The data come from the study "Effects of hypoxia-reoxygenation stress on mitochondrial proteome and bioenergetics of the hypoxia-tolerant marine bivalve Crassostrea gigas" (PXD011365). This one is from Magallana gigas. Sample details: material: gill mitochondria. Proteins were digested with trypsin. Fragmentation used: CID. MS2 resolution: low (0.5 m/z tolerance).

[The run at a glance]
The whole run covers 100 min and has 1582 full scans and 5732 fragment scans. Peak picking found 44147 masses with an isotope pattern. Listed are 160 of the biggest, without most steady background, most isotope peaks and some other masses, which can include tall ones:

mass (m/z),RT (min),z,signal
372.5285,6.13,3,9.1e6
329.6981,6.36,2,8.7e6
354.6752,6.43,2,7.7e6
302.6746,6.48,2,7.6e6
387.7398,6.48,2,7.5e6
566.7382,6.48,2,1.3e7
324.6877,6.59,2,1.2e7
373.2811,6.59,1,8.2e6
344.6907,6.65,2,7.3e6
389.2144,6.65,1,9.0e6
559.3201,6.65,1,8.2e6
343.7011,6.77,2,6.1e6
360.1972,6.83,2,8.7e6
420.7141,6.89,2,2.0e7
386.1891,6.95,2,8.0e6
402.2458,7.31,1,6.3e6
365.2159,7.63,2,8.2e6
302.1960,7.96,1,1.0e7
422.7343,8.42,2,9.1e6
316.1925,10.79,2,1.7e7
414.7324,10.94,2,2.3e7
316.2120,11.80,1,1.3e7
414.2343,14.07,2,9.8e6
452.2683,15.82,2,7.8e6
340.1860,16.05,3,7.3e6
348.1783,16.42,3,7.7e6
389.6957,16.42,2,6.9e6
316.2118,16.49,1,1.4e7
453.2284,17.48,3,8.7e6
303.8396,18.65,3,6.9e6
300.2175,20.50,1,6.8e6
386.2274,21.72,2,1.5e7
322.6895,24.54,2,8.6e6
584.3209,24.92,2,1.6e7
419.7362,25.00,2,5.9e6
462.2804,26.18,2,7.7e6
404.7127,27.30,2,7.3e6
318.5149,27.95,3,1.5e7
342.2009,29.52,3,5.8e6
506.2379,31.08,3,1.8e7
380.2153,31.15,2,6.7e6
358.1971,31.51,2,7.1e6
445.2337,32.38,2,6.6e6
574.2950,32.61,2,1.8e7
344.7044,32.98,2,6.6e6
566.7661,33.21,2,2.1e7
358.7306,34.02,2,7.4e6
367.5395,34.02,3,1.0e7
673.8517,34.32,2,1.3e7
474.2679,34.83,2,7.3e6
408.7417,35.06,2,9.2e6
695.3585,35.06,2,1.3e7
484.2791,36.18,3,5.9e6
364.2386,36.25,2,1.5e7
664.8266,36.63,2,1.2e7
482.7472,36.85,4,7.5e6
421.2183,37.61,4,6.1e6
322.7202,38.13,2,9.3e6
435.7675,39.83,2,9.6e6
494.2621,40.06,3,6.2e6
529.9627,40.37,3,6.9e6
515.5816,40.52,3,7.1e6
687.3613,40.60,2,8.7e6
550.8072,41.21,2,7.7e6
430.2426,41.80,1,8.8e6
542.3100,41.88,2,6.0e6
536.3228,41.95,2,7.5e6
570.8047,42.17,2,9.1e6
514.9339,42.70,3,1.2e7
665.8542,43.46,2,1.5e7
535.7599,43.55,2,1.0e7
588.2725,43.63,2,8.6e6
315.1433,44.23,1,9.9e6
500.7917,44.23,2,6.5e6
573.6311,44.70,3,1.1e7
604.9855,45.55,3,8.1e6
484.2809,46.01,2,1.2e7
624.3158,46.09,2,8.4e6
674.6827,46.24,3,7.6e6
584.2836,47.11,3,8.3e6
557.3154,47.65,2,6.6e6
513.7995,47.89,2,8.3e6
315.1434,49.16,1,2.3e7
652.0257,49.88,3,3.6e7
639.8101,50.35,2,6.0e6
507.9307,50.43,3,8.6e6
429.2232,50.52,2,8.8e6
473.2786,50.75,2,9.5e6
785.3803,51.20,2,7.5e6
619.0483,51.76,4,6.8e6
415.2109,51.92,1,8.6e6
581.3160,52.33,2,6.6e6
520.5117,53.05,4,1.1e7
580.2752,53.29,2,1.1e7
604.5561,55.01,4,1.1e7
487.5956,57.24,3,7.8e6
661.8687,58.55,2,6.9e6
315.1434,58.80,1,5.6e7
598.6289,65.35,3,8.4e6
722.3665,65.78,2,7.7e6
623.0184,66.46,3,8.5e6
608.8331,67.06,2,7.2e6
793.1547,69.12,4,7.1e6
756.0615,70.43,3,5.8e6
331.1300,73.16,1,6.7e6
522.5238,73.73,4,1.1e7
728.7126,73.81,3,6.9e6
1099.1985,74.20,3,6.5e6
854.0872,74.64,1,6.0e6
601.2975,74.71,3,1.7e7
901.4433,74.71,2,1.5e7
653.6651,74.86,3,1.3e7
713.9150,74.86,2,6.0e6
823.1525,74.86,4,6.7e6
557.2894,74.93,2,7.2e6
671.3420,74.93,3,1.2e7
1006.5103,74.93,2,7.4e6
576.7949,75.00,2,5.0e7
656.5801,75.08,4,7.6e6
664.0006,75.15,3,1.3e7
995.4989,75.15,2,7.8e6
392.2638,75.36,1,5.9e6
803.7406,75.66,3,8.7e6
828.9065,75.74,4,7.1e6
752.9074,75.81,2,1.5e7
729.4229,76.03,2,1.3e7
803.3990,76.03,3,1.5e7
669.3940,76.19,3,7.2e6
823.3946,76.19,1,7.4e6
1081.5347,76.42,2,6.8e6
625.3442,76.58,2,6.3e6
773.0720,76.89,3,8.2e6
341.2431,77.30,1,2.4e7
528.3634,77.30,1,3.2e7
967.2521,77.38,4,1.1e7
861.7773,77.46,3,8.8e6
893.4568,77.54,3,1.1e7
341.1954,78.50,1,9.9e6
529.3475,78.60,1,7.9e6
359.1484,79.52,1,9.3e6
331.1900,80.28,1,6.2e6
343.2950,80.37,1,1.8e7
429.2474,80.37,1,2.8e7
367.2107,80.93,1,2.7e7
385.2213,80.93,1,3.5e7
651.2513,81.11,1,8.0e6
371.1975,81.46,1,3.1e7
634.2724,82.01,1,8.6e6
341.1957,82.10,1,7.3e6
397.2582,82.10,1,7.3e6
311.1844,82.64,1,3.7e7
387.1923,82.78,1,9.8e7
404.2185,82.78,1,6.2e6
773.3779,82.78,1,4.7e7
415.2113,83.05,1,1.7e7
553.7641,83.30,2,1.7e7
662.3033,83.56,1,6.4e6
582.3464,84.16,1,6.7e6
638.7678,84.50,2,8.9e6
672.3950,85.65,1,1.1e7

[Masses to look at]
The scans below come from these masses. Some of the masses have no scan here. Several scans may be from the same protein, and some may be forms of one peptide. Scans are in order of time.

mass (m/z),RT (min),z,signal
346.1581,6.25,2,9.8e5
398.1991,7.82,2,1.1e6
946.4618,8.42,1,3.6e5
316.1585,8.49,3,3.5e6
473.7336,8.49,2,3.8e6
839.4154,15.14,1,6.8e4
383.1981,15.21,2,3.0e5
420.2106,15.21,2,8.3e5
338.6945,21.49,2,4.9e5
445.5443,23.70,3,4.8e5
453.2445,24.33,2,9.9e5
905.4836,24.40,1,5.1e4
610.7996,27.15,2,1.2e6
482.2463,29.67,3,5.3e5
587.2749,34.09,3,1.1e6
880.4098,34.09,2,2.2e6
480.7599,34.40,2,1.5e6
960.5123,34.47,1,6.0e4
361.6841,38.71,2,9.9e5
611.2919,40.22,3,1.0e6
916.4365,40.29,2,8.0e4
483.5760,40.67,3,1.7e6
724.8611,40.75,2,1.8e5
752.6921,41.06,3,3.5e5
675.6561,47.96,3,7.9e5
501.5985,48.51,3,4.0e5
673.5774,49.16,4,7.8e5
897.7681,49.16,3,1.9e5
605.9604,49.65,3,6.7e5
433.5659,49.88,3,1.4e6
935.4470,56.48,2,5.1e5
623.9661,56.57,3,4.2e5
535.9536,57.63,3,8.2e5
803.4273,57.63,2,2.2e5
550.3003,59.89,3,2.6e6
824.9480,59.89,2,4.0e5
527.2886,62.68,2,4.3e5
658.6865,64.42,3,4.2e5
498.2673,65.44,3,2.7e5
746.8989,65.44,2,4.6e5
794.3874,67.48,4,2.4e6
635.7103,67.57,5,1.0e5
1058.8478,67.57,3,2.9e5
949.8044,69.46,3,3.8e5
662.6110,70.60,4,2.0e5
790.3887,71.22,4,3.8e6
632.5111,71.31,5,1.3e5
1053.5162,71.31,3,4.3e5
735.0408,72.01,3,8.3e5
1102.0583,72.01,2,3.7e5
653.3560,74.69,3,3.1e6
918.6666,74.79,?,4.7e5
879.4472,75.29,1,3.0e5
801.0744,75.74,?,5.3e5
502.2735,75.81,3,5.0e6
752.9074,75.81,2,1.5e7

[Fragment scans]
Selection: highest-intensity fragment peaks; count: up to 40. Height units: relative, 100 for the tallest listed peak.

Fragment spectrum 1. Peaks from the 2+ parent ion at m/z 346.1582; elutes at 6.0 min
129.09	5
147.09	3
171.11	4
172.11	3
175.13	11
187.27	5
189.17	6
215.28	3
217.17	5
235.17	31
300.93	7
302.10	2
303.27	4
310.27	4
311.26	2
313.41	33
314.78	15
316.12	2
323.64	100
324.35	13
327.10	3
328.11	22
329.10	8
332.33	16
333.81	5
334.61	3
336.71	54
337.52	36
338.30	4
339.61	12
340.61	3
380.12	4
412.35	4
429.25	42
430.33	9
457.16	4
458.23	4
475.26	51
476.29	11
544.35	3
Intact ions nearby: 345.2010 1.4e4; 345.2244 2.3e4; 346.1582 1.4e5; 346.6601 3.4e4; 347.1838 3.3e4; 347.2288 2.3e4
Annotated peaks: none
What it could be: not identified

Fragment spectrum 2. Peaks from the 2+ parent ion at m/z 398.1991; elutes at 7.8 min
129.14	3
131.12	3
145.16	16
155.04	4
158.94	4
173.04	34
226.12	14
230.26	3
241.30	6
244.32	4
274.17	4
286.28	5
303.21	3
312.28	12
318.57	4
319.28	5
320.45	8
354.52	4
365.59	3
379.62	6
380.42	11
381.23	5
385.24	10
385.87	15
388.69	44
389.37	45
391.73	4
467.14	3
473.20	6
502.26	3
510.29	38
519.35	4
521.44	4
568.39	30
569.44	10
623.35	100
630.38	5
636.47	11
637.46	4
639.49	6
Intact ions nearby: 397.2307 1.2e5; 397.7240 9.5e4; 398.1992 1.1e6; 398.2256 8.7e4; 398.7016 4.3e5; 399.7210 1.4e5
Annotated peaks: 510.29 is y4; 623.35 is y5 +I; 312.28 is y5++; 173.04 is b2 +TA; 286.28 is b3 +I; 502.26 is b5 +DT; 630.38 is b6 +K; 155.04 is b2-H2O; 145.16 is a2; 389.37 is parent-H2O++
What it could be:
  TAIDTKM[Oxidation], probability 0.90
Protein: Amino acid transporter (A0A8W8MCM7, Magallana gigas)

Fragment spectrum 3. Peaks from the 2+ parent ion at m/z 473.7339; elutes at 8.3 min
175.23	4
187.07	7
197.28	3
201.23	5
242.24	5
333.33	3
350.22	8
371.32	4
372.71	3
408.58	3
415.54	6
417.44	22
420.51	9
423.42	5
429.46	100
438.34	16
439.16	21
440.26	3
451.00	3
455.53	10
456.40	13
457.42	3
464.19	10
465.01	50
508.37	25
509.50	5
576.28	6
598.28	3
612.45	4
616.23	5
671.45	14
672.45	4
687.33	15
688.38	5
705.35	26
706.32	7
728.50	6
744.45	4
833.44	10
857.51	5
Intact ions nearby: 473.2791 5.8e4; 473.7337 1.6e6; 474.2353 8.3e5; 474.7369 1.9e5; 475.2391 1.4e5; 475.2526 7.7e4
Annotated peaks: 439.16 is y4; 576.28 is y5 +H; 705.35 is y6 +E; 833.44 is y7 +K; 417.44 is y7++; 242.24 is b2 +IK; 371.32 is b3 +E; 508.37 is b4 +H; 671.45 is b5 +Y; 728.50 is b6 +G; 857.51 is b7 +E; 429.46 is b7++; 201.23 is y2-H2O; 687.33 is y6-H2O; 465.01 is parent-H2O++; 440.26 is y4 isotope; 509.50 is b4 isotope; 672.45 is b5 isotope; 688.38 is y6-H2O isotope; 706.32 is y6 isotope
What it could be:
  IKEHYGEA, probability 0.99
Protein: NAD(P) transhydrogenase, mitochondrial (CGI_10012611, K1QU53, Magallana gigas)

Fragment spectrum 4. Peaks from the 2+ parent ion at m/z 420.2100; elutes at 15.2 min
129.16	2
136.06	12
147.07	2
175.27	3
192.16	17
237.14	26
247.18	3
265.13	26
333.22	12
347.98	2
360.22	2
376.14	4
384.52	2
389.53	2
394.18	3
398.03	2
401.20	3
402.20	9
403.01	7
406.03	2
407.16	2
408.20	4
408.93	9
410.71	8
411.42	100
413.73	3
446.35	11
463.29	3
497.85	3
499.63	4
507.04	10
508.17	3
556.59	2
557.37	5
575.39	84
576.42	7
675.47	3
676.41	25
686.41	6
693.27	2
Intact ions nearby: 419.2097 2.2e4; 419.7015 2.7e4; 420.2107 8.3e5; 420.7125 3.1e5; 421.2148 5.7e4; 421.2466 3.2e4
Annotated peaks: 147.07 is y1 +K; 333.22 is y3 +GE; 446.35 is y4 +L; 575.39 is y5 +E; 676.41 is y6 +T; 265.13 is b2 +YT; 394.18 is b3 +E; 693.27 is b6 +LGE; 129.16 is y1-H2O; 557.37 is y5-H2O; 247.18 is b2-H2O; 376.14 is b3-H2O; 675.47 is b6-H2O; 237.14 is a2; 411.42 is parent-H2O++; 576.42 is y5 isotope
What it could be:
  YTELGEK, probability 0.99
Protein: Protein disulfide-isomerase (A0A8W8I1E8, Magallana gigas)

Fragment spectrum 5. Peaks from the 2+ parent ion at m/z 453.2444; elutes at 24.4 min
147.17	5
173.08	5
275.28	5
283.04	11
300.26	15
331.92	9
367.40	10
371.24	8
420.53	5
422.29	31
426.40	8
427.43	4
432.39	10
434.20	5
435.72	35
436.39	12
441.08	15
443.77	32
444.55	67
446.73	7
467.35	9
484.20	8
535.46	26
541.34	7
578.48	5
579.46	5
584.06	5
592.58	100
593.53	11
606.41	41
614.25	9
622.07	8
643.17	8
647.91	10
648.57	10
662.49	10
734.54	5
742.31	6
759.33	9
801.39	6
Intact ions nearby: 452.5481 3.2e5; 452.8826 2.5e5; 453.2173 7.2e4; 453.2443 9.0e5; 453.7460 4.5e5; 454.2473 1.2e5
Annotated peaks: 147.17 is y1 +K; 275.28 is y2 +Q; 422.29 is y3 +F; 535.46 is y4 +L; 606.41 is y5 +A; 734.54 is y6 +Q; 300.26 is b3 +NGQ; 371.24 is b4 +A; 484.20 is b5 +L; 759.33 is b7 +FQ; 283.04 is b3-NH3; 467.35 is b5-NH3; 614.25 is b6-NH3; 742.31 is b7-NH3; 444.55 is parent-H2O++
What it could be:
  NGQALFQK, probability 0.99
Protein: Trifunctional enzyme subunit alpha, mitochondrial (CGI_10023439, K1QSX8, Magallana gigas)

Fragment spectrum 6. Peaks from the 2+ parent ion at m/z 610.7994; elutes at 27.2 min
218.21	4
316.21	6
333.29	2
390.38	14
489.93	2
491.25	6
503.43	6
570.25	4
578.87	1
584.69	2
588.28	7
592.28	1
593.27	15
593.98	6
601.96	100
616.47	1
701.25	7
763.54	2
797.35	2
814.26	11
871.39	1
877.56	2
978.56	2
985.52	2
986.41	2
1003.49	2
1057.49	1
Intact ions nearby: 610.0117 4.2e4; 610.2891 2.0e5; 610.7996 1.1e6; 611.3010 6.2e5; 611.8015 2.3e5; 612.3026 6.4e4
Annotated peaks: 218.21 is y2 +AK; 333.29 is y3 +D; 390.38 is y4 +G; 503.43 is y5 +L; 616.47 is y6 +L; 763.54 is y7 +M[Oxidation]; 877.56 is y8 +N; 978.56 is y9 +T; 489.93 is y9++; 1003.49 is b9; 588.28 is b5-NH3; 701.25 is b6-NH3; 985.52 is b9-H2O; 601.96 is parent-H2O++; 986.41 is b9-H2O isotope
What it could be:
  QNTNM[Oxidation]LLGDAK, probability 0.99
Protein: NAD(P) transhydrogenase, mitochondrial (CGI_10012611, K1QU53, Magallana gigas)

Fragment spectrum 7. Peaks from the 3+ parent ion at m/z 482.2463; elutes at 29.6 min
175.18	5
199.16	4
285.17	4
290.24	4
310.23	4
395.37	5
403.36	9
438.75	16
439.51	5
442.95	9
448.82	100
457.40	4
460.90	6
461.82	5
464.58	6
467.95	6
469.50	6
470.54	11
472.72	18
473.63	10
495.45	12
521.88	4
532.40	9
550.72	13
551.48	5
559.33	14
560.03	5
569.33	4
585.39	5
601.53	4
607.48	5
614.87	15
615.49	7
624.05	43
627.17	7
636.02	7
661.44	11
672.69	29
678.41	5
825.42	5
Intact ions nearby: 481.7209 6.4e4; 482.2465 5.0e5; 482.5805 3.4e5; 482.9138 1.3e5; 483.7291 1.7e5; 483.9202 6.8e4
Annotated peaks: 175.18 is y1 +R; 290.24 is y2 +D; 403.36 is y3 +L; 532.40 is y4 +E; 661.44 is y5 +E; 395.37 is y6++ +K; 438.75 is y7++ +S; 495.45 is y8++ +I; 559.33 is y9++ +Q; 624.05 is y10++ +E; 672.69 is y11++ +P; 199.16 is b2 +TP; 569.33 is b5 +EQI; 457.40 is b8++ +SKE; 521.88 is b9++ +E; 636.02 is b11++ +LD; 614.87 is y10-H2O++; 310.23 is b3-H2O
What it could be:
  TPEQISKEELDR, probability 0.99
Protein: Mitochondrial-processing peptidase subunit alpha (CGI_10011428, K1PQM1, Magallana gigas)

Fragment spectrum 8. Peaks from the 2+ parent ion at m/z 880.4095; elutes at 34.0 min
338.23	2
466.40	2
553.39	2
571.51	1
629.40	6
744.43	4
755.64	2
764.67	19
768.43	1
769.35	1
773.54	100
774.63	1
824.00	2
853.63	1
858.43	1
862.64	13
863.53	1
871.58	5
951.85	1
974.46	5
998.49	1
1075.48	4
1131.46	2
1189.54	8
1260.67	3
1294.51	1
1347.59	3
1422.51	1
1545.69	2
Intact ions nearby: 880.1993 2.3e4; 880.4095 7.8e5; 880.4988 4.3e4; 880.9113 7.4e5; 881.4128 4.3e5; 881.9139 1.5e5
Annotated peaks: 338.23 is y2 +YR; 466.40 is y3 +Q; 629.40 is y4 +Y; 744.43 is y5 +D; 974.46 is y7 +TE; 1075.48 is y8 +T; 1189.54 is y9 +N; 1260.67 is y10 +A; 1347.59 is y11 +S; 1545.69 is y13 +PT; 773.54 is y13++; 1131.46 is b11; 1294.51 is b12 +Y; 764.67 is y13-H2O++; 553.39 is b6-H2O; 768.43 is b8-H2O; 998.49 is b10-H2O; 871.58 is parent-H2O++
What it could be:
  LTPTSANTTEDYQYR, probability 0.99
Protein: Trifunctional enzyme subunit alpha, mitochondrial (CGI_10023439, K1QSX8, Magallana gigas)

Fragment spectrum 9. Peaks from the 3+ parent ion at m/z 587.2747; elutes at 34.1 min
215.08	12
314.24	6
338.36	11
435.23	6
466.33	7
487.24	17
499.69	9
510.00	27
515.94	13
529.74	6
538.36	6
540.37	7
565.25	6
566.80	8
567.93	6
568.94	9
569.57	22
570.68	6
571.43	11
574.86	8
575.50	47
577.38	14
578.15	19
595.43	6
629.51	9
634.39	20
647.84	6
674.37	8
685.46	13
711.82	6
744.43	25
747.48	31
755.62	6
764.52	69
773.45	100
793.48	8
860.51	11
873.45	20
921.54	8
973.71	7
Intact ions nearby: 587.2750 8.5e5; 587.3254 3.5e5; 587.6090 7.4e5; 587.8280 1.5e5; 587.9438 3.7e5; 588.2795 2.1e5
Same neutral mass as scan 8, at another charge and at about the same time. Shared peaks include scan 8's y2, y3, y4, y5 and y13++.
Annotated peaks: 338.36 is y2 +YR; 466.33 is y3 +Q; 629.51 is y4 +Y; 744.43 is y5 +D; 873.45 is y6 +E; 538.36 is y8++ +TT; 595.43 is y9++ +N; 674.37 is y11++ +SA; 773.45 is y13++ +PT; 215.08 is b2 +LT; 571.43 is b6; 685.46 is b7 +N; 647.84 is b12++; 711.82 is b13++ +Q; 793.48 is b14++ +Y; 764.52 is y13-H2O++; 435.23 is b9-H2O++
What it could be:
  LTPTSANTTEDYQYR, probability 0.99
Protein: Trifunctional enzyme subunit alpha, mitochondrial (CGI_10023439, K1QSX8, Magallana gigas)

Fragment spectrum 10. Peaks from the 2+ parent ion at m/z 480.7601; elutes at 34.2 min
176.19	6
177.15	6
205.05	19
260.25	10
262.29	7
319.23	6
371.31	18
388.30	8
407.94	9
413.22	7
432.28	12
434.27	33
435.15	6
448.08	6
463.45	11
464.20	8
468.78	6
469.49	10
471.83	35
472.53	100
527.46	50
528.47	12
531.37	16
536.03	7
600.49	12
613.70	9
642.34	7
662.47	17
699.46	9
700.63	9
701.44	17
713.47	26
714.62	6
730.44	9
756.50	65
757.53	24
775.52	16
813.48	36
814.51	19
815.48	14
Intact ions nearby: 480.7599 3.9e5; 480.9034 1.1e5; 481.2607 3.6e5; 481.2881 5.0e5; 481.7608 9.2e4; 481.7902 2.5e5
Annotated peaks: 260.25 is y2 +LK; 527.46 is y5 +PAV; 642.34 is y6 +D; 699.46 is y7 +G; 756.50 is y8 +G; 813.48 is y9 +G; 205.05 is b2 +FG; 262.29 is b3 +G; 319.23 is b4 +G; 434.27 is b5 +D; 531.37 is b6 +P; 701.44 is b8 +AV; 814.51 is b9 +L; 177.15 is a2; 471.83 is parent-H2O++; 435.15 is b5 isotope; 528.47 is y5 isotope; 757.53 is y8 isotope
What it could be:
  FGGGDPAVLK, probability 0.99
Protein: Trifunctional enzyme subunit alpha, mitochondrial (CGI_10023439, K1QSX8, Magallana gigas)

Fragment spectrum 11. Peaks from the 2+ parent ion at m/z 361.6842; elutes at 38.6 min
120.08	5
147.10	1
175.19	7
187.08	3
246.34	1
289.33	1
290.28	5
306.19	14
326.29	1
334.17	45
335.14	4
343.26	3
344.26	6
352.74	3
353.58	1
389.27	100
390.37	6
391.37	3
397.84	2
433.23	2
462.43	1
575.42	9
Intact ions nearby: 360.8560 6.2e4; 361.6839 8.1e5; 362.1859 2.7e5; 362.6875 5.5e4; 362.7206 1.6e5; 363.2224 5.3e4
Annotated peaks: none
What it could be: no peptide assigned

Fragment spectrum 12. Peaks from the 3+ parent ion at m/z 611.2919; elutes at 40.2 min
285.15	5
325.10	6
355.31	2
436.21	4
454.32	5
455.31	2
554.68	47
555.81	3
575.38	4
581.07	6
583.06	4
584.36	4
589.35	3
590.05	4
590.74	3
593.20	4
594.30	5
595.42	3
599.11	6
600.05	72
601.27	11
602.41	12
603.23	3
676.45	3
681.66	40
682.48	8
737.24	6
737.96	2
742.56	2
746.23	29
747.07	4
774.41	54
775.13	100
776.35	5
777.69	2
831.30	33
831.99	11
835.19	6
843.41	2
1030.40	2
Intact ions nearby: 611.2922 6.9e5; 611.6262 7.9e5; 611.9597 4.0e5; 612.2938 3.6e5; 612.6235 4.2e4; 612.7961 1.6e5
Annotated peaks: 355.31 is y3 +HAK; 1030.40 is y10; 681.66 is y13++ +M[Oxidation]PS; 746.23 is y14++ +E; 774.41 is y15++ +G; 831.30 is y16++ +L; 554.68 is y16+++; 285.15 is b3 +GNL; 325.10 is b4-NH3; 436.21 is b9-H2O++
What it could be:
  GNLGEM[Oxidation]PSSGGDVFIHAK, probability 0.90
Protein: Uncharacterized protein yfeX (CGI_10018053, K1RBF6, Magallana gigas)

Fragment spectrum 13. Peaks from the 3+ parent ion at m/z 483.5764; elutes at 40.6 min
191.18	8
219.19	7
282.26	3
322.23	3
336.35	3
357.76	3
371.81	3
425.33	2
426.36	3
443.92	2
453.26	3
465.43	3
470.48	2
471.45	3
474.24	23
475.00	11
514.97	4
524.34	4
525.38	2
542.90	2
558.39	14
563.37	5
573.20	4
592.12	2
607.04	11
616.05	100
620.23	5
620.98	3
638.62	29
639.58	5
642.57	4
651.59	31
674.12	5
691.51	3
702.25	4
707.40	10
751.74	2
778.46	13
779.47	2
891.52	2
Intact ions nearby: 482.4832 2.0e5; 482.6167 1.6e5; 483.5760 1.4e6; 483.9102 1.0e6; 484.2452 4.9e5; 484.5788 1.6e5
Annotated peaks: 563.37 is y5; 282.26 is y5++; 707.40 is y7 +GS; 778.46 is y8 +A; 891.52 is y9 +I; 514.97 is y10++ +H; 616.05 is y12++ +DS; 651.59 is y13++ +A; 219.19 is b2 +FA; 336.35 is b6++; 371.81 is b7++ +A; 607.04 is y12-H2O++; 191.18 is a2; 558.39 is y11++ or b5; 779.47 is y8 isotope
What it could be:
  FADSHIAGSPFTAK, probability 0.99
Protein: Filamin-C (CGI_10003521, K1PW06, Magallana gigas)

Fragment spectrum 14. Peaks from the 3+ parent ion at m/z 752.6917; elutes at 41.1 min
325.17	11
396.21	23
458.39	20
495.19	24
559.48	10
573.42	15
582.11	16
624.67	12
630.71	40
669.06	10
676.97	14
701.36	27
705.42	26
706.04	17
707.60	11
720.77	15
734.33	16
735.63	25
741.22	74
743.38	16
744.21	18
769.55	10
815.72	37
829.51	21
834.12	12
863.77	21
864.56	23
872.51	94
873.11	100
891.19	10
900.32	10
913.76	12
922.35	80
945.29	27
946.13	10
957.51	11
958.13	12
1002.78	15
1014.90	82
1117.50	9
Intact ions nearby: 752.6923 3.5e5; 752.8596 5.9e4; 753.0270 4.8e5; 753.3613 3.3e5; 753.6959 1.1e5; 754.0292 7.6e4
Annotated peaks: 458.39 is y3 +PWR; 573.42 is y4 +D; 701.36 is y5 +Q; 829.51 is y6 +Q; 707.60 is y11++; 815.72 is y13++ +SE; 872.51 is y14++ +N; 922.35 is y15++ +V; 1014.90 is y17++ +NA; 676.97 is y17+++; 900.32 is b16++; 325.17 is b3-H2O; 396.21 is b4-H2O; 705.42 is b13-H2O++; 769.55 is b14-H2O++; 891.19 is b16-H2O++; 957.51 is b9 or y16++
What it could be:
  EVNAVNSENDKNLQQDPWR, probability 0.99
Protein: Insulin-degrading enzyme (A0A8W8IQI0, Magallana gigas)

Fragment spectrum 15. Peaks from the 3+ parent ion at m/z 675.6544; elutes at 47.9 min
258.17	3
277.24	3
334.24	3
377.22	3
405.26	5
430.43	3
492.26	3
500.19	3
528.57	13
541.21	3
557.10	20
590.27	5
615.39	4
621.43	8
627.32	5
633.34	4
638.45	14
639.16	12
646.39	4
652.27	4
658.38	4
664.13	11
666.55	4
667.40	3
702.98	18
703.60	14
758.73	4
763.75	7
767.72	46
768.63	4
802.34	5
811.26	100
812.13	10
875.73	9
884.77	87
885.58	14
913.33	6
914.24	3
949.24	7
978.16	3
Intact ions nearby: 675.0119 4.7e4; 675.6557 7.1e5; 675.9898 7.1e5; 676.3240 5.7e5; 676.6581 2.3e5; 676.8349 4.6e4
Annotated peaks: 430.43 is y4; 500.19 is y9++; 528.57 is y10++ +G; 557.10 is y11++ +G; 638.45 is y12++ +Y; 702.98 is y13++ +E; 767.72 is y14++ +E; 811.26 is y15++ +S; 884.77 is y16++ +F; 949.24 is y17++ +E; 258.17 is b3 +AGE; 405.26 is b4 +F; 492.26 is b5 +S; 621.43 is b6 +E; 913.33 is b8 +EY; 875.73 is y16-H2O++; 914.24 is b8 isotope
What it could be:
  AGEFSEEYGGPREADGIIK, probability 0.99
Protein: Protein disulfide-isomerase (A0A8W8I1E8, Magallana gigas)

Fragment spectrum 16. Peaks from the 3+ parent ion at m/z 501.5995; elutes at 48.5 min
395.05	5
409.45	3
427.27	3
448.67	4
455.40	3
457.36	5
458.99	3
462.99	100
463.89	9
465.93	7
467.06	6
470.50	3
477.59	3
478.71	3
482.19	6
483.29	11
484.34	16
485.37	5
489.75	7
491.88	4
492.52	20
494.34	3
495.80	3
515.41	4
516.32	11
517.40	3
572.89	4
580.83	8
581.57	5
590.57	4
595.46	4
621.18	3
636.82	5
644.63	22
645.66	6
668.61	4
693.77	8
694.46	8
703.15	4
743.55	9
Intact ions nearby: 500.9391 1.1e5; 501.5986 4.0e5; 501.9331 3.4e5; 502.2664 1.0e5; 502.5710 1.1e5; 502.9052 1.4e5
Annotated peaks: none
What it could be: not identified

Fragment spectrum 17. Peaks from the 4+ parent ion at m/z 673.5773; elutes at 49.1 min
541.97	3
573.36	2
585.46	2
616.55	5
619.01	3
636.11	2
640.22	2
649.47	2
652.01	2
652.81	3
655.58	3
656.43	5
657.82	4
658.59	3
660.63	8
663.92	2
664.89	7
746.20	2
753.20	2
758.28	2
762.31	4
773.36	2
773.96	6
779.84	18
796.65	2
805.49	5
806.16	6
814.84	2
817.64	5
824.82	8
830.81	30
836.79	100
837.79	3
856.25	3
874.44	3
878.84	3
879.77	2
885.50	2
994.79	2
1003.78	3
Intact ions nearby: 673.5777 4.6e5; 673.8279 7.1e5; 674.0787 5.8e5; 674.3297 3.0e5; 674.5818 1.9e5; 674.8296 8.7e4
Annotated peaks: 573.36 is y5; 805.49 is y15++; 779.84 is y21+++; 836.79 is y23+++ +GN
What it could be:
  ALGNPDHEFTSYGTGNKDTLDTIPK, probability 0.99
Protein: a variant or close relative of Insulin-degrading enzyme (A0A8W8IQI0, Magallana gigas)

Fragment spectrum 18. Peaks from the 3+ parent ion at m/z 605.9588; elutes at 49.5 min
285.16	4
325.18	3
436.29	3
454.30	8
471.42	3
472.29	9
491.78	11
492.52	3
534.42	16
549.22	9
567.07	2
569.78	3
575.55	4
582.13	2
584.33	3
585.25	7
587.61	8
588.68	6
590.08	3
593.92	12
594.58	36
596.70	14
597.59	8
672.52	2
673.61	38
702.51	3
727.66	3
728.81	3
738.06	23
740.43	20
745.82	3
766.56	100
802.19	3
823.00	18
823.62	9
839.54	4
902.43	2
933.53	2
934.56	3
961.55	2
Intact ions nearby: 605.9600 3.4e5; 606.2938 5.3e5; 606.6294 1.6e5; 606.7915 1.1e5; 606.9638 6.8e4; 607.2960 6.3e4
Against scan 12, this peptide measures about 16.00 Da lighter. The peaks in common include that scan's b3. Moved by the same mass, divided by the ion's charge: scan 12's y13++ to 673.61, y14++ to 738.06, y15++ to 766.56, y16++ to 823.00, y16+++ to 549.22.
Annotated peaks: 472.29 is y9++; 673.61 is y13++; 738.06 is y14++ +E; 766.56 is y15++ +G; 823.00 is y16++ +L; 549.22 is y16+++; 285.16 is b3 +GNL; 471.42 is b5 +GE; 325.18 is b4-NH3; 584.33 is b6-H2O; 585.25 is b6-NH3
What it could be:
  GNLGEMPSSGGDVFIHAK, probability 0.90
Protein: Uncharacterized protein yfeX (CGI_10018053, K1RBF6, Magallana gigas)

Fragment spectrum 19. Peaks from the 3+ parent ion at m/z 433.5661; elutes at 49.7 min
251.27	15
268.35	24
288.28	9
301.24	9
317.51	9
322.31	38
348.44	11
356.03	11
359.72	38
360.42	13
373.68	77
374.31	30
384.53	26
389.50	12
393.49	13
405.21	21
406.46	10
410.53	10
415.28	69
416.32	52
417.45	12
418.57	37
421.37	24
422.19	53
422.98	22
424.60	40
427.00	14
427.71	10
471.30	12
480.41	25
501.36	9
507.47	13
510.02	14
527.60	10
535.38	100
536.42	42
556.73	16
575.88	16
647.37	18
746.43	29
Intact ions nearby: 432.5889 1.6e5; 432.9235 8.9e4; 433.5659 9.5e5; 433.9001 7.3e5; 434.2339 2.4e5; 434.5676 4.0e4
Annotated peaks: 322.31 is y2 +FR; 421.37 is y3 +V; 535.38 is y4 +N; 374.31 is y6++ +LV; 507.47 is y8++ +EH; 415.28 is b4; 427.71 is parent-H2O+++; 536.42 is y4 isotope
What it could be:
  EVGEHLVNVFR, probability 0.99
Protein: Filamin-C (CGI_10003521, K1PW06, Magallana gigas)

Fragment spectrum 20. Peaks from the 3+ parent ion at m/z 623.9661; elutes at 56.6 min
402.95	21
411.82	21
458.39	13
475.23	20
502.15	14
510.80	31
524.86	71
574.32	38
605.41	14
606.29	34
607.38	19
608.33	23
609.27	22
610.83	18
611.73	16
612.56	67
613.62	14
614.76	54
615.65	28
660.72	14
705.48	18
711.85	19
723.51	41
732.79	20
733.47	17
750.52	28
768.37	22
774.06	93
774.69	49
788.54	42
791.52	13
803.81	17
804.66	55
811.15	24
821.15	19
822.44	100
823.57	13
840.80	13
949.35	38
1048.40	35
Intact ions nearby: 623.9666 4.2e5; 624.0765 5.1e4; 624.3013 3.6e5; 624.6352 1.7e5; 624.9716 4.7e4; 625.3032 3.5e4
Annotated peaks: 609.27 is y5; 723.51 is y6 +N; 822.44 is y7 +V; 411.82 is y7++; 610.83 is y11++; 732.79 is y13++ +DE; 949.35 is b8; 475.23 is b8++; 1048.40 is b9 +V; 524.86 is b9++; 574.32 is b10++ +V; 803.81 is b14-H2O++; 823.57 is y7 isotope
What it could be:
  YLEDEQNGVVNTFDVK, probability 0.90
Protein: Amino acid transporter (A0A8W8MCM7, Magallana gigas)

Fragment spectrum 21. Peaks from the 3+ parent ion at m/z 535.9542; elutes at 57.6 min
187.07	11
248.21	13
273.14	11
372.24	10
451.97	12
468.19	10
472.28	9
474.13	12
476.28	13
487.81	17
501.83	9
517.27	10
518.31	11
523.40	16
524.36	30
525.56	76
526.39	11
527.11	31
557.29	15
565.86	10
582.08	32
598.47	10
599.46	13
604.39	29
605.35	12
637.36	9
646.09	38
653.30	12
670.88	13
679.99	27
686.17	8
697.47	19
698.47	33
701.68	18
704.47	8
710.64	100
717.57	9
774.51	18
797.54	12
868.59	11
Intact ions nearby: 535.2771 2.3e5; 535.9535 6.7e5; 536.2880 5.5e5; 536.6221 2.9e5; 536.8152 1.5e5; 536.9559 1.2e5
Annotated peaks: 248.21 is y2 +TK; 476.28 is y4 +LD; 604.39 is y5 +Q; 717.57 is y6 +L; 774.51 is y7 +G; 451.97 is y8++ +K; 525.56 is y9++ +F; 582.08 is y10++ +I; 646.09 is y11++ +Q; 710.64 is y12++ +E; 474.13 is y12+++; 187.07 is b2 +GE; 557.29 is b5 +EQI; 704.47 is b6 +F; 501.83 is b9++ +KGL; 565.86 is b10++ +Q; 679.99 is b12++ +LD; 670.88 is b12-H2O++; 605.35 is y5 isotope
What it could be:
  GEEQIFKGLQLDTK, probability 0.99
Protein: Trifunctional enzyme subunit alpha, mitochondrial (CGI_10023439, K1QSX8, Magallana gigas)

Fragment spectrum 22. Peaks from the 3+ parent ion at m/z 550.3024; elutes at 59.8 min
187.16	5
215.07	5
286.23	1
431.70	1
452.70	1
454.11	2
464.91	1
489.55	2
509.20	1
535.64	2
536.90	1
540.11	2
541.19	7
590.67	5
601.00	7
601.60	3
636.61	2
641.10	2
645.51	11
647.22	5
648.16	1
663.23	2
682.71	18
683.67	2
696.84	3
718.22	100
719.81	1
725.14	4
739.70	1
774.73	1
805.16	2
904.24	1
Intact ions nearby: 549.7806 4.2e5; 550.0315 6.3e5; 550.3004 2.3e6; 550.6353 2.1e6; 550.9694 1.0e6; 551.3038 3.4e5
Annotated peaks: 601.00 is y11++; 682.71 is y12++ +Y; 718.22 is y13++ +A; 215.07 is b2 +TL; 187.16 is a2
What it could be:
  TLAYLEDVAIGEAKR, probability 0.90
Protein: Trifunctional enzyme subunit alpha, mitochondrial (CGI_10023439, K1QSX8, Magallana gigas)

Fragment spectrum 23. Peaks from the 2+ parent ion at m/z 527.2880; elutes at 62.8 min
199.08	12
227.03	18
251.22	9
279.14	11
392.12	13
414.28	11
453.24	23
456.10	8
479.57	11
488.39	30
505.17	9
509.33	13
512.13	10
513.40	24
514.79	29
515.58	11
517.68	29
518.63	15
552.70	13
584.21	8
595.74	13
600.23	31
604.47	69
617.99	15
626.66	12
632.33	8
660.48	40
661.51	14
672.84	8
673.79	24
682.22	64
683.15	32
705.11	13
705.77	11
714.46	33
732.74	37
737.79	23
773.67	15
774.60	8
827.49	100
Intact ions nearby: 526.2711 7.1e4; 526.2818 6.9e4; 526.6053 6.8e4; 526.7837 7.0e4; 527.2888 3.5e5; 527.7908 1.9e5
Annotated peaks: 453.24 is y3 +YDR; 600.23 is y4 +F; 714.46 is y5 +N; 827.49 is y6 +L; 414.28 is y6++; 227.03 is b2 +LL; 584.21 is b5-NH3; 199.08 is a2
What it could be:
  LLLNFYDR, probability 0.75
  something else, probability 0.25
Protein: Serine/threonine-protein kinase phg2 (CGI_10012078, K1R098, Magallana gigas), if the peptide is right

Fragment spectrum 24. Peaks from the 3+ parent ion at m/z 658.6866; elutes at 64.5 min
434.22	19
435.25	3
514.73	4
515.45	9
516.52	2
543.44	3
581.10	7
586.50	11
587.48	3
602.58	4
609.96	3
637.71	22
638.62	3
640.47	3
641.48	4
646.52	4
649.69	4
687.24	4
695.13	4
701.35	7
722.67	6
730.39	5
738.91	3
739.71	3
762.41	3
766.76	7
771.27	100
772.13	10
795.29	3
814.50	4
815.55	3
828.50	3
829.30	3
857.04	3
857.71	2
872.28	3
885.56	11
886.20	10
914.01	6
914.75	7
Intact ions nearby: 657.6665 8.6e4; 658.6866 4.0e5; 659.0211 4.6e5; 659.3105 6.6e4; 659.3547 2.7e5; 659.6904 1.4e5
Relative to scan 10, the neutral mass is about 1013.53 Da heavier. Recurring here: scan 10's b5, b8 and b9.
Annotated peaks: 515.45 is y5; 586.50 is y6 +A; 581.10 is y11++; 637.71 is y12++ +L; 771.27 is y15++ +PAV; 828.50 is y16++ +D; 857.04 is y17++ +G; 434.22 is b5; 701.35 is b8 +PAV; 814.50 is b9 +L; 640.47 is y7-NH3; 885.56 is y18++ or y9-H2O; 435.25 is b5 isotope; 516.52 is y5 isotope; 587.48 is y6 isotope
What it could be:
  FGGGDPAVLKEM[Oxidation]VAAGLLGR, probability 0.99
Protein: Trifunctional enzyme subunit alpha, mitochondrial (CGI_10023439, K1QSX8, Magallana gigas)

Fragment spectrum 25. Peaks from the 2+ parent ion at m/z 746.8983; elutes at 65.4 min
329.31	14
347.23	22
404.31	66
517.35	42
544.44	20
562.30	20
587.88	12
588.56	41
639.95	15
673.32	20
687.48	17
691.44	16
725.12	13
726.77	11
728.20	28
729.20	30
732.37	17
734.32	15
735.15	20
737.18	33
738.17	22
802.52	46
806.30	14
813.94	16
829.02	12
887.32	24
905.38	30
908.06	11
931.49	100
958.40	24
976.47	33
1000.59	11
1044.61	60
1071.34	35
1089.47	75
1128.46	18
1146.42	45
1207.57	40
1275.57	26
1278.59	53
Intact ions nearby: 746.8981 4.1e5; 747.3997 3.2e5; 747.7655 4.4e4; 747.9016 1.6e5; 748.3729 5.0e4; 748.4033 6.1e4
Annotated peaks: 347.23 is y3 +EAK; 404.31 is y4 +G; 517.35 is y5 +I; 588.56 is y6 +A; 687.48 is y7 +V; 802.52 is y8 +D; 931.49 is y9 +E; 1044.61 is y10 +L; 1207.57 is y11 +Y; 1278.59 is y12 +A; 639.95 is y12++; 562.30 is b5; 691.44 is b6 +E; 806.30 is b7 +D; 905.38 is b8 +V; 976.47 is b9 +A; 1089.47 is b10 +I; 1146.42 is b11 +G; 1275.57 is b12 +E; 544.44 is b5-H2O; 673.32 is b6-H2O; 887.32 is b8-H2O; 958.40 is b9-H2O; 1128.46 is b11-H2O
What it could be:
  TLAYLEDVAIGEAK, probability 0.99
Protein: Trifunctional enzyme subunit alpha, mitochondrial (CGI_10023439, K1QSX8, Magallana gigas)

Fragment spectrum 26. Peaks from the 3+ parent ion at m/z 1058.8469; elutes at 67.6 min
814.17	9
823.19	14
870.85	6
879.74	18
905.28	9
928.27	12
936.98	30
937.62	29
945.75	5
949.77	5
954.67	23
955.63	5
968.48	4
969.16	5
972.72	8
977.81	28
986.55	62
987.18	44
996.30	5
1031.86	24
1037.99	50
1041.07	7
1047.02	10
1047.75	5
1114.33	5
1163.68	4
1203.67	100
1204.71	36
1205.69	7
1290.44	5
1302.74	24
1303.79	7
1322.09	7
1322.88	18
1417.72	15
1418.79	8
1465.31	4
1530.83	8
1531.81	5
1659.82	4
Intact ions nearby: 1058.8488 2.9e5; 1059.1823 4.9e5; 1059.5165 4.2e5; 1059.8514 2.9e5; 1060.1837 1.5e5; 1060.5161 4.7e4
Annotated peaks: 1203.67 is y11; 1302.74 is y12 +V; 1417.72 is y13 +D; 1530.83 is y14 +I; 1659.82 is y15 +E; 949.77 is y17++ +HT; 1322.09 is y24++; 996.30 is y28+++; 823.19 is b16++; 879.74 is b17++ +I; 936.98 is b18++ +D; 986.55 is b19++ +V; 1114.33 is b22++ +PSA; 1163.68 is b23++ +V; 814.17 is b16-H2O++; 1204.71 is y11 isotope; 1303.79 is y12 isotope; 1418.79 is y13 isotope; 1531.81 is y14 isotope
What it could be:
  STGTGKPM[Oxidation]EITGTHTEIDVPSAVEMITEAR, probability 0.90
Protein: NAD(P) transhydrogenase, mitochondrial (CGI_10012611, K1QU53, Magallana gigas)

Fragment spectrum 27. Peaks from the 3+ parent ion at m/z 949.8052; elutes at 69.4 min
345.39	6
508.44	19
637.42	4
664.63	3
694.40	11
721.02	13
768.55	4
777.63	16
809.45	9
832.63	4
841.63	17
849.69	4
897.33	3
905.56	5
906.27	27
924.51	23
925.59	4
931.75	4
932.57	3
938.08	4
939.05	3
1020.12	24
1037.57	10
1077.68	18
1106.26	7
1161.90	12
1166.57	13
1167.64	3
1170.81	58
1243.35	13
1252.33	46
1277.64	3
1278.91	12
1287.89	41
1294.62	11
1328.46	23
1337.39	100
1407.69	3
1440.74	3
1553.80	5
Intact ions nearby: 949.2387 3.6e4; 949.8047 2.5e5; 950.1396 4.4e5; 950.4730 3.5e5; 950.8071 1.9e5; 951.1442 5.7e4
Annotated peaks: 345.39 is y3 +AVR; 508.44 is y4 +Y; 637.42 is y5 +E; 694.40 is y6 +G; 809.45 is y7 +D; 924.51 is y8 +D; 1037.57 is y9 +I; 1166.57 is y10 +E; 1294.62 is y11 +Q; 1407.69 is y12 +I; 768.55 is b8; 664.63 is b13++; 1440.74 is b14 +L; 721.02 is b14++; 1553.80 is b15 +I; 777.63 is b15++; 841.63 is b16++ +Q; 906.27 is b17++ +E; 1020.12 is b19++ +ID; 1077.68 is b20++ +D; 1106.26 is b21++ +G; 1170.81 is b22++ +E; 1252.33 is b23++ +Y; 1287.89 is b24++ +A; 1337.39 is b25++ +V; 1277.64 is y11-NH3; 832.63 is b16-H2O++; 1243.35 is b23-H2O++; 1278.91 is b24-H2O++; 1328.46 is b25-H2O++; 1167.64 is y10 isotope
What it could be:
  ARVISPSGTEEEALIQEIDDGEYAVR, probability 0.99
Protein: Filamin-C (CGI_10003521, K1PW06, Magallana gigas)

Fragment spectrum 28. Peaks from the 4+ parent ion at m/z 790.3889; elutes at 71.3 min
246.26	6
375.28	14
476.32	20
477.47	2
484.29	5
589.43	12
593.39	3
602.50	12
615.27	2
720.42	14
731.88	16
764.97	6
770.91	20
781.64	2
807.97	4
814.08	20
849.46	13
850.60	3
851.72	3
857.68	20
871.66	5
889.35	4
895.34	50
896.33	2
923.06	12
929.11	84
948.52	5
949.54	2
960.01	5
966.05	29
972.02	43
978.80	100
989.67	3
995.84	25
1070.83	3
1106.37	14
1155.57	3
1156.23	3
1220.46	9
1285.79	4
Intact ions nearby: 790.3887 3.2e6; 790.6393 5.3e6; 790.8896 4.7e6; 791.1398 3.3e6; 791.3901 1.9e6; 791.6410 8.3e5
Relative to scan 26, this peptide measures about 15.99 Da lighter. Moved by the same mass, divided by the ion's charge: scan 26's b17++ to 871.66, b18++ to 929.11, b19++ to 978.80, b22++ to 1106.37, b23++ to 1155.57.
Annotated peaks: 375.28 is y3 +EAR; 476.32 is y4 +T; 589.43 is y5 +I; 720.42 is y6 +M; 849.46 is y7 +E; 948.52 is y8 +V; 602.50 is y11++ +PSA; 871.66 is b17++; 929.11 is b18++ +D; 978.80 is b19++ +V; 1106.37 is b22++ +PSA; 1155.57 is b23++ +V; 770.91 is b23+++; 1220.46 is b24++ +E; 814.08 is b24+++; 857.68 is b25+++ +M; 895.34 is b26+++ +I; 995.84 is b29+++ +TEA; 966.05 is y27-H2O+++ or b28-H2O+++; 972.02 is y27+++ or b28+++; 477.47 is y4 isotope; 850.60 is y7 isotope
What it could be:
  STGTGKPMEITGTHTEIDVPSAVEMITEAR, probability 0.99
Protein: NAD(P) transhydrogenase, mitochondrial (CGI_10012611, K1QU53, Magallana gigas)

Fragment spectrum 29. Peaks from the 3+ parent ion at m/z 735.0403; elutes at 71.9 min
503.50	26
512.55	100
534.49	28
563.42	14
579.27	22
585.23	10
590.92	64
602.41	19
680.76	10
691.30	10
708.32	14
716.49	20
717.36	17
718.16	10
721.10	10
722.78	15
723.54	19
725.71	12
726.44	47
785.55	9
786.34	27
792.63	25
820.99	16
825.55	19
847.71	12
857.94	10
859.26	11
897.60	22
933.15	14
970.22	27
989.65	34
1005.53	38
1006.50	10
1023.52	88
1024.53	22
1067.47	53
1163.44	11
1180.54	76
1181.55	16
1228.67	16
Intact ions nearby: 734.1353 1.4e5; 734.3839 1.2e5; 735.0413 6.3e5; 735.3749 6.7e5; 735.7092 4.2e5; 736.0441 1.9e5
Annotated peaks: 563.42 is y5; 726.44 is y6 +Y; 825.55 is y7 +V; 1023.52 is y9 +PT; 512.55 is y9++; 857.94 is y15++; 602.41 is b6; 1067.47 is b10; 534.49 is b10++; 1180.54 is b11 +L; 590.92 is b11++; 820.99 is b15++; 708.32 is y6-H2O; 1005.53 is y9-H2O; 1006.50 is y9-H2O isotope; 1024.53 is y9 isotope; 1181.55 is b11 isotope
What it could be:
  FVAGNISTNYLPTVYPDGFK, probability 0.90
Protein: Propionyl-CoA carboxylase alpha chain, mitochondrial (A0A8W8IXM5, Magallana gigas)

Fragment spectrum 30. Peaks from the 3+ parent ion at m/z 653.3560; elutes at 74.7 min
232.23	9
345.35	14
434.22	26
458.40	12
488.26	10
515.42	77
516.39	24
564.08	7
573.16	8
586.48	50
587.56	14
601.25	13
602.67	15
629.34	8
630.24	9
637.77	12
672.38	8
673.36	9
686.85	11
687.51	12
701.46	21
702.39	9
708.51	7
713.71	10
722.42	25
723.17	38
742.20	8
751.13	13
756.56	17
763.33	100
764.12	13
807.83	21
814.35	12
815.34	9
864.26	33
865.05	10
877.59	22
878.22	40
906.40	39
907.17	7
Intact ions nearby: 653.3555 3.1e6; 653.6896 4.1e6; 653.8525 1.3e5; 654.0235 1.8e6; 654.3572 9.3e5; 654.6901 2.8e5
Compared with scan 24, the neutral mass is about 15.99 Da lighter. Recurring here: scan 24's b5, b8, b9, y5 and y6. Shifted by that mass, divided by the ion's charge: scan 24's y11++ to 573.16, y12++ to 629.34, y15++ to 763.33.
Annotated peaks: 232.23 is y2 +GR; 345.35 is y3 +L; 458.40 is y4 +L; 515.42 is y5 +G; 586.48 is y6 +A; 756.56 is y8 +VA; 573.16 is y11++ +KEM; 629.34 is y12++ +L; 763.33 is y15++ +PAV; 877.59 is y18++ +GGD; 906.40 is y19++ +G; 434.22 is b5; 701.46 is b8 +PAV; 814.35 is b9 +L; 686.85 is b14++; 722.42 is b15++ +A; 751.13 is b16++ +G; 807.83 is b17++ +L; 864.26 is b18++ +L; 564.08 is y11-H2O++; 742.20 is b16-H2O++; 516.39 is y5 isotope; 587.56 is y6 isotope; 702.39 is b8 isotope
What it could be:
  FGGGDPAVLKEMVAAGLLGR, probability 0.99
Protein: Trifunctional enzyme subunit alpha, mitochondrial (CGI_10023439, K1QSX8, Magallana gigas)

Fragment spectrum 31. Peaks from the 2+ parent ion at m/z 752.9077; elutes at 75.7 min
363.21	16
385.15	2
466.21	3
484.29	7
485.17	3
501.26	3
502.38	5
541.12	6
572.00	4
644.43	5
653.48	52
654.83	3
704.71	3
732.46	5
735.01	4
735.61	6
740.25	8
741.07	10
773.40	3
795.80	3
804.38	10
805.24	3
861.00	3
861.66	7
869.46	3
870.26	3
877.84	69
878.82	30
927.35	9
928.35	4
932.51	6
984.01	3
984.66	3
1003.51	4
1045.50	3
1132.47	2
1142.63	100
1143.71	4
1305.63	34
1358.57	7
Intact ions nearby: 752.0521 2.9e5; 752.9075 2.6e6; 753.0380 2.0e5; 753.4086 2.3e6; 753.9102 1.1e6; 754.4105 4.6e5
Annotated peaks: 502.38 is y4; 732.46 is y6 +MV; 932.51 is y8 +AE; 1045.50 is y9 +I; 1142.63 is y10 +P; 572.00 is y10++; 1305.63 is y11 +Y; 653.48 is y11++; 363.21 is b3 +AQY; 644.43 is b6 +PIA; 773.40 is b7 +E; 1003.51 is b9 +MV; 1132.47 is b10 +E; 484.29 is y4-H2O; 485.17 is y4-H2O isotope; 1143.71 is y10 isotope
What it could be:
  AQYPIAEMVELLK, probability 0.99
Protein: NAD(P) transhydrogenase, mitochondrial (CGI_10012611, K1QU53, Magallana gigas)

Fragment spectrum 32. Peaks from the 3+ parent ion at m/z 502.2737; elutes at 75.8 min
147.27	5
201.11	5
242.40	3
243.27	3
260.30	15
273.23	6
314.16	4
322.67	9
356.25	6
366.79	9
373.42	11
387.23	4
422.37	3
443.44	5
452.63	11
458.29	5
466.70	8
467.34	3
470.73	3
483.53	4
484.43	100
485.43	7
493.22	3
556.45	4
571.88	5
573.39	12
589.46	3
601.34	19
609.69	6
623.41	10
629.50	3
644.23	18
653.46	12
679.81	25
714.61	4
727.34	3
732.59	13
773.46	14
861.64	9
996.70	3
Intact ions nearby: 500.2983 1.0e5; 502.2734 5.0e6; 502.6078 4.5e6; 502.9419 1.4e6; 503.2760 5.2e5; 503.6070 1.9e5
Same neutral mass as scan 31, at another charge and at about the same time. The peaks in common include scan 31's b6, b7, y6, y10++ and y11++.
Annotated peaks: 147.27 is y1 +K; 260.30 is y2 +L; 373.42 is y3 +L; 601.34 is y5 +VE; 732.59 is y6 +M; 366.79 is y6++; 861.64 is y7 +E; 466.70 is y8++ +A; 571.88 is y10++ +PI; 653.46 is y11++ +Y; 573.39 is b5; 644.23 is b6 +A; 322.67 is b6++; 773.46 is b7 +E; 387.23 is b7++; 452.63 is b8++ +M; 623.41 is b11++ +VEL; 679.81 is b12++ +L; 243.27 is y2-NH3; 356.25 is y3-NH3; 484.43 is y4-H2O; 422.37 is y7-H2O++; 556.45 is b5-NH3
What it could be:
  AQYPIAEMVELLK, probability 0.99
Protein: NAD(P) transhydrogenase, mitochondrial (CGI_10012611, K1QU53, Magallana gigas)

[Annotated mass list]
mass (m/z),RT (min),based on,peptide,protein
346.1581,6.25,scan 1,unknown,-
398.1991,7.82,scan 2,TAIDTKM[Oxidation],Amino acid transporter (A0A8W8MCM7)
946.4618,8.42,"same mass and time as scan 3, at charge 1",IKEHYGEA,"NAD(P) transhydrogenase, mitochondrial (K1QU53)"
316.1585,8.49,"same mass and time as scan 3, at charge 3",IKEHYGEA,"NAD(P) transhydrogenase, mitochondrial (K1QU53)"
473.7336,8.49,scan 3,IKEHYGEA,"NAD(P) transhydrogenase, mitochondrial (K1QU53)"
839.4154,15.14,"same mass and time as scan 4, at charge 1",YTELGEK,Protein disulfide-isomerase (A0A8W8I1E8)
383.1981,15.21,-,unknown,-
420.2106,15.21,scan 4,YTELGEK,Protein disulfide-isomerase (A0A8W8I1E8)
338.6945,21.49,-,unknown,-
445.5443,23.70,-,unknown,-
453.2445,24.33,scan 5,NGQALFQK,"Trifunctional enzyme subunit alpha, mitochondrial (K1QSX8)"
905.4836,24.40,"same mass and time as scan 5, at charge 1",NGQALFQK,"Trifunctional enzyme subunit alpha, mitochondrial (K1QSX8)"
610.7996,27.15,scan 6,QNTNM[Oxidation]LLGDAK,"NAD(P) transhydrogenase, mitochondrial (K1QU53)"
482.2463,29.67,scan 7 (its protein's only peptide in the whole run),TPEQISKEELDR,Mitochondrial-processing peptidase subunit alpha (K1PQM1) (rests on one peptide)
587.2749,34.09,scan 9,LTPTSANTTEDYQYR,"Trifunctional enzyme subunit alpha, mitochondrial (K1QSX8)"
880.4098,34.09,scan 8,LTPTSANTTEDYQYR,"Trifunctional enzyme subunit alpha, mitochondrial (K1QSX8)"
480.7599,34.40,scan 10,FGGGDPAVLK,"Trifunctional enzyme subunit alpha, mitochondrial (K1QSX8)"
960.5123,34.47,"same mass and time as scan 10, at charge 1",FGGGDPAVLK,"Trifunctional enzyme subunit alpha, mitochondrial (K1QSX8)"
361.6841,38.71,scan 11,unknown,-
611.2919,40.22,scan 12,GNLGEM[Oxidation]PSSGGDVFIHAK,Uncharacterized protein yfeX (K1RBF6)
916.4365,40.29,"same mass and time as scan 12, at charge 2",GNLGEM[Oxidation]PSSGGDVFIHAK,Uncharacterized protein yfeX (K1RBF6)
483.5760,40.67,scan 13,FADSHIAGSPFTAK,Filamin-C (K1PW06)
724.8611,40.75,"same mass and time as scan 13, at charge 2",FADSHIAGSPFTAK,Filamin-C (K1PW06)
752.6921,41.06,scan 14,EVNAVNSENDKNLQQDPWR,Insulin-degrading enzyme (A0A8W8IQI0)
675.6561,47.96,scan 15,AGEFSEEYGGPREADGIIK,Protein disulfide-isomerase (A0A8W8I1E8)
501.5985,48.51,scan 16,unknown,-
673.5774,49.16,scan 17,ALGNPDHEFTSYGTGNKDTLDTIPK,a variant or close relative of Insulin-degrading enzyme (A0A8W8IQI0)
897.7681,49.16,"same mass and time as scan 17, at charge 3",ALGNPDHEFTSYGTGNKDTLDTIPK,a variant or close relative of Insulin-degrading enzyme (A0A8W8IQI0)
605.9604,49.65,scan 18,GNLGEMPSSGGDVFIHAK,Uncharacterized protein yfeX (K1RBF6)
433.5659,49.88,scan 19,EVGEHLVNVFR,Filamin-C (K1PW06)
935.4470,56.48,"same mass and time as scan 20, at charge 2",YLEDEQNGVVNTFDVK,Amino acid transporter (A0A8W8MCM7)
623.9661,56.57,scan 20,YLEDEQNGVVNTFDVK,Amino acid transporter (A0A8W8MCM7)
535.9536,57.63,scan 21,GEEQIFKGLQLDTK,"Trifunctional enzyme subunit alpha, mitochondrial (K1QSX8)"
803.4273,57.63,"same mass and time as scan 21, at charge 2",GEEQIFKGLQLDTK,"Trifunctional enzyme subunit alpha, mitochondrial (K1QSX8)"
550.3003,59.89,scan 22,TLAYLEDVAIGEAKR,"Trifunctional enzyme subunit alpha, mitochondrial (K1QSX8)"
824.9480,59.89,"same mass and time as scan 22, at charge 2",TLAYLEDVAIGEAKR,"Trifunctional enzyme subunit alpha, mitochondrial (K1QSX8)"
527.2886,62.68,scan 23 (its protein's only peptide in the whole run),LLLNFYDR (uncertain),"Serine/threonine-protein kinase phg2 (K1R098), if the peptide is right (rests on one peptide)"
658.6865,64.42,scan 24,FGGGDPAVLKEM[Oxidation]VAAGLLGR,"Trifunctional enzyme subunit alpha, mitochondrial (K1QSX8)"
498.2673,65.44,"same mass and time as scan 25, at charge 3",TLAYLEDVAIGEAK,"Trifunctional enzyme subunit alpha, mitochondrial (K1QSX8)"
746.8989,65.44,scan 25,TLAYLEDVAIGEAK,"Trifunctional enzyme subunit alpha, mitochondrial (K1QSX8)"
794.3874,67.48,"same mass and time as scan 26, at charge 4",STGTGKPM[Oxidation]EITGTHTEIDVPSAVEMITEAR,"NAD(P) transhydrogenase, mitochondrial (K1QU53)"
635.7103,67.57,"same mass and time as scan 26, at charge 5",STGTGKPM[Oxidation]EITGTHTEIDVPSAVEMITEAR,"NAD(P) transhydrogenase, mitochondrial (K1QU53)"
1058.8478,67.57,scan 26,STGTGKPM[Oxidation]EITGTHTEIDVPSAVEMITEAR,"NAD(P) transhydrogenase, mitochondrial (K1QU53)"
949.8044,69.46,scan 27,ARVISPSGTEEEALIQEIDDGEYAVR,Filamin-C (K1PW06)
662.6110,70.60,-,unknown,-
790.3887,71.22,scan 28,STGTGKPMEITGTHTEIDVPSAVEMITEAR,"NAD(P) transhydrogenase, mitochondrial (K1QU53)"
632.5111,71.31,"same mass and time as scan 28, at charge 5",STGTGKPMEITGTHTEIDVPSAVEMITEAR,"NAD(P) transhydrogenase, mitochondrial (K1QU53)"
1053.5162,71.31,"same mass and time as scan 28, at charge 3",STGTGKPMEITGTHTEIDVPSAVEMITEAR,"NAD(P) transhydrogenase, mitochondrial (K1QU53)"
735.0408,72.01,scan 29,FVAGNISTNYLPTVYPDGFK,"Propionyl-CoA carboxylase alpha chain, mitochondrial (A0A8W8IXM5)"
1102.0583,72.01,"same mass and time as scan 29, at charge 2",FVAGNISTNYLPTVYPDGFK,"Propionyl-CoA carboxylase alpha chain, mitochondrial (A0A8W8IXM5)"
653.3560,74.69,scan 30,FGGGDPAVLKEMVAAGLLGR,"Trifunctional enzyme subunit alpha, mitochondrial (K1QSX8)"
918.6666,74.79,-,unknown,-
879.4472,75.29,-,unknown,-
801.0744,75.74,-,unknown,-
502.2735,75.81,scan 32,AQYPIAEMVELLK,"NAD(P) transhydrogenase, mitochondrial (K1QU53)"
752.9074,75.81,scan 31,AQYPIAEMVELLK,"NAD(P) transhydrogenase, mitochondrial (K1QU53)"

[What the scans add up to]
- Scans 2 and 20: 2 peptides of Amino acid transporter (A0A8W8MCM7, Magallana gigas). These scans cover residues 546-568 of its 568 residues.
- Scans 3, 6, 26, 28, 31 and 32: 4 peptides of NAD(P) transhydrogenase, mitochondrial (CGI_10012611, K1QU53, Magallana gigas). These scans cover residues 1078-1107, 1122-1134, 1242-1252 and 1262-1269 of its 1269 residues.
- Scans 4 and 15: 2 peptides of Protein disulfide-isomerase (A0A8W8I1E8, Magallana gigas). These scans cover residues 100-118 and 403-409 of its 492 residues.
- Scans 5, 8, 9, 10, 21, 22, 24, 25 and 30: 7 peptides of Trifunctional enzyme subunit alpha, mitochondrial (CGI_10023439, K1QSX8, Magallana gigas). These scans cover residues 1498-1505, 1612-1626, 1776-1789, 1987-2006 and 2040-2054 of its 2143 residues.
- Scans 13, 19 and 27: 3 peptides of Filamin-C (CGI_10003521, K1PW06, Magallana gigas). These scans cover residues 2291-2304, 2368-2378 and 2740-2765 of its 3016 residues.
- Scans 14 and 17: 2 peptides of Insulin-degrading enzyme (A0A8W8IQI0, Magallana gigas) or of its close relatives.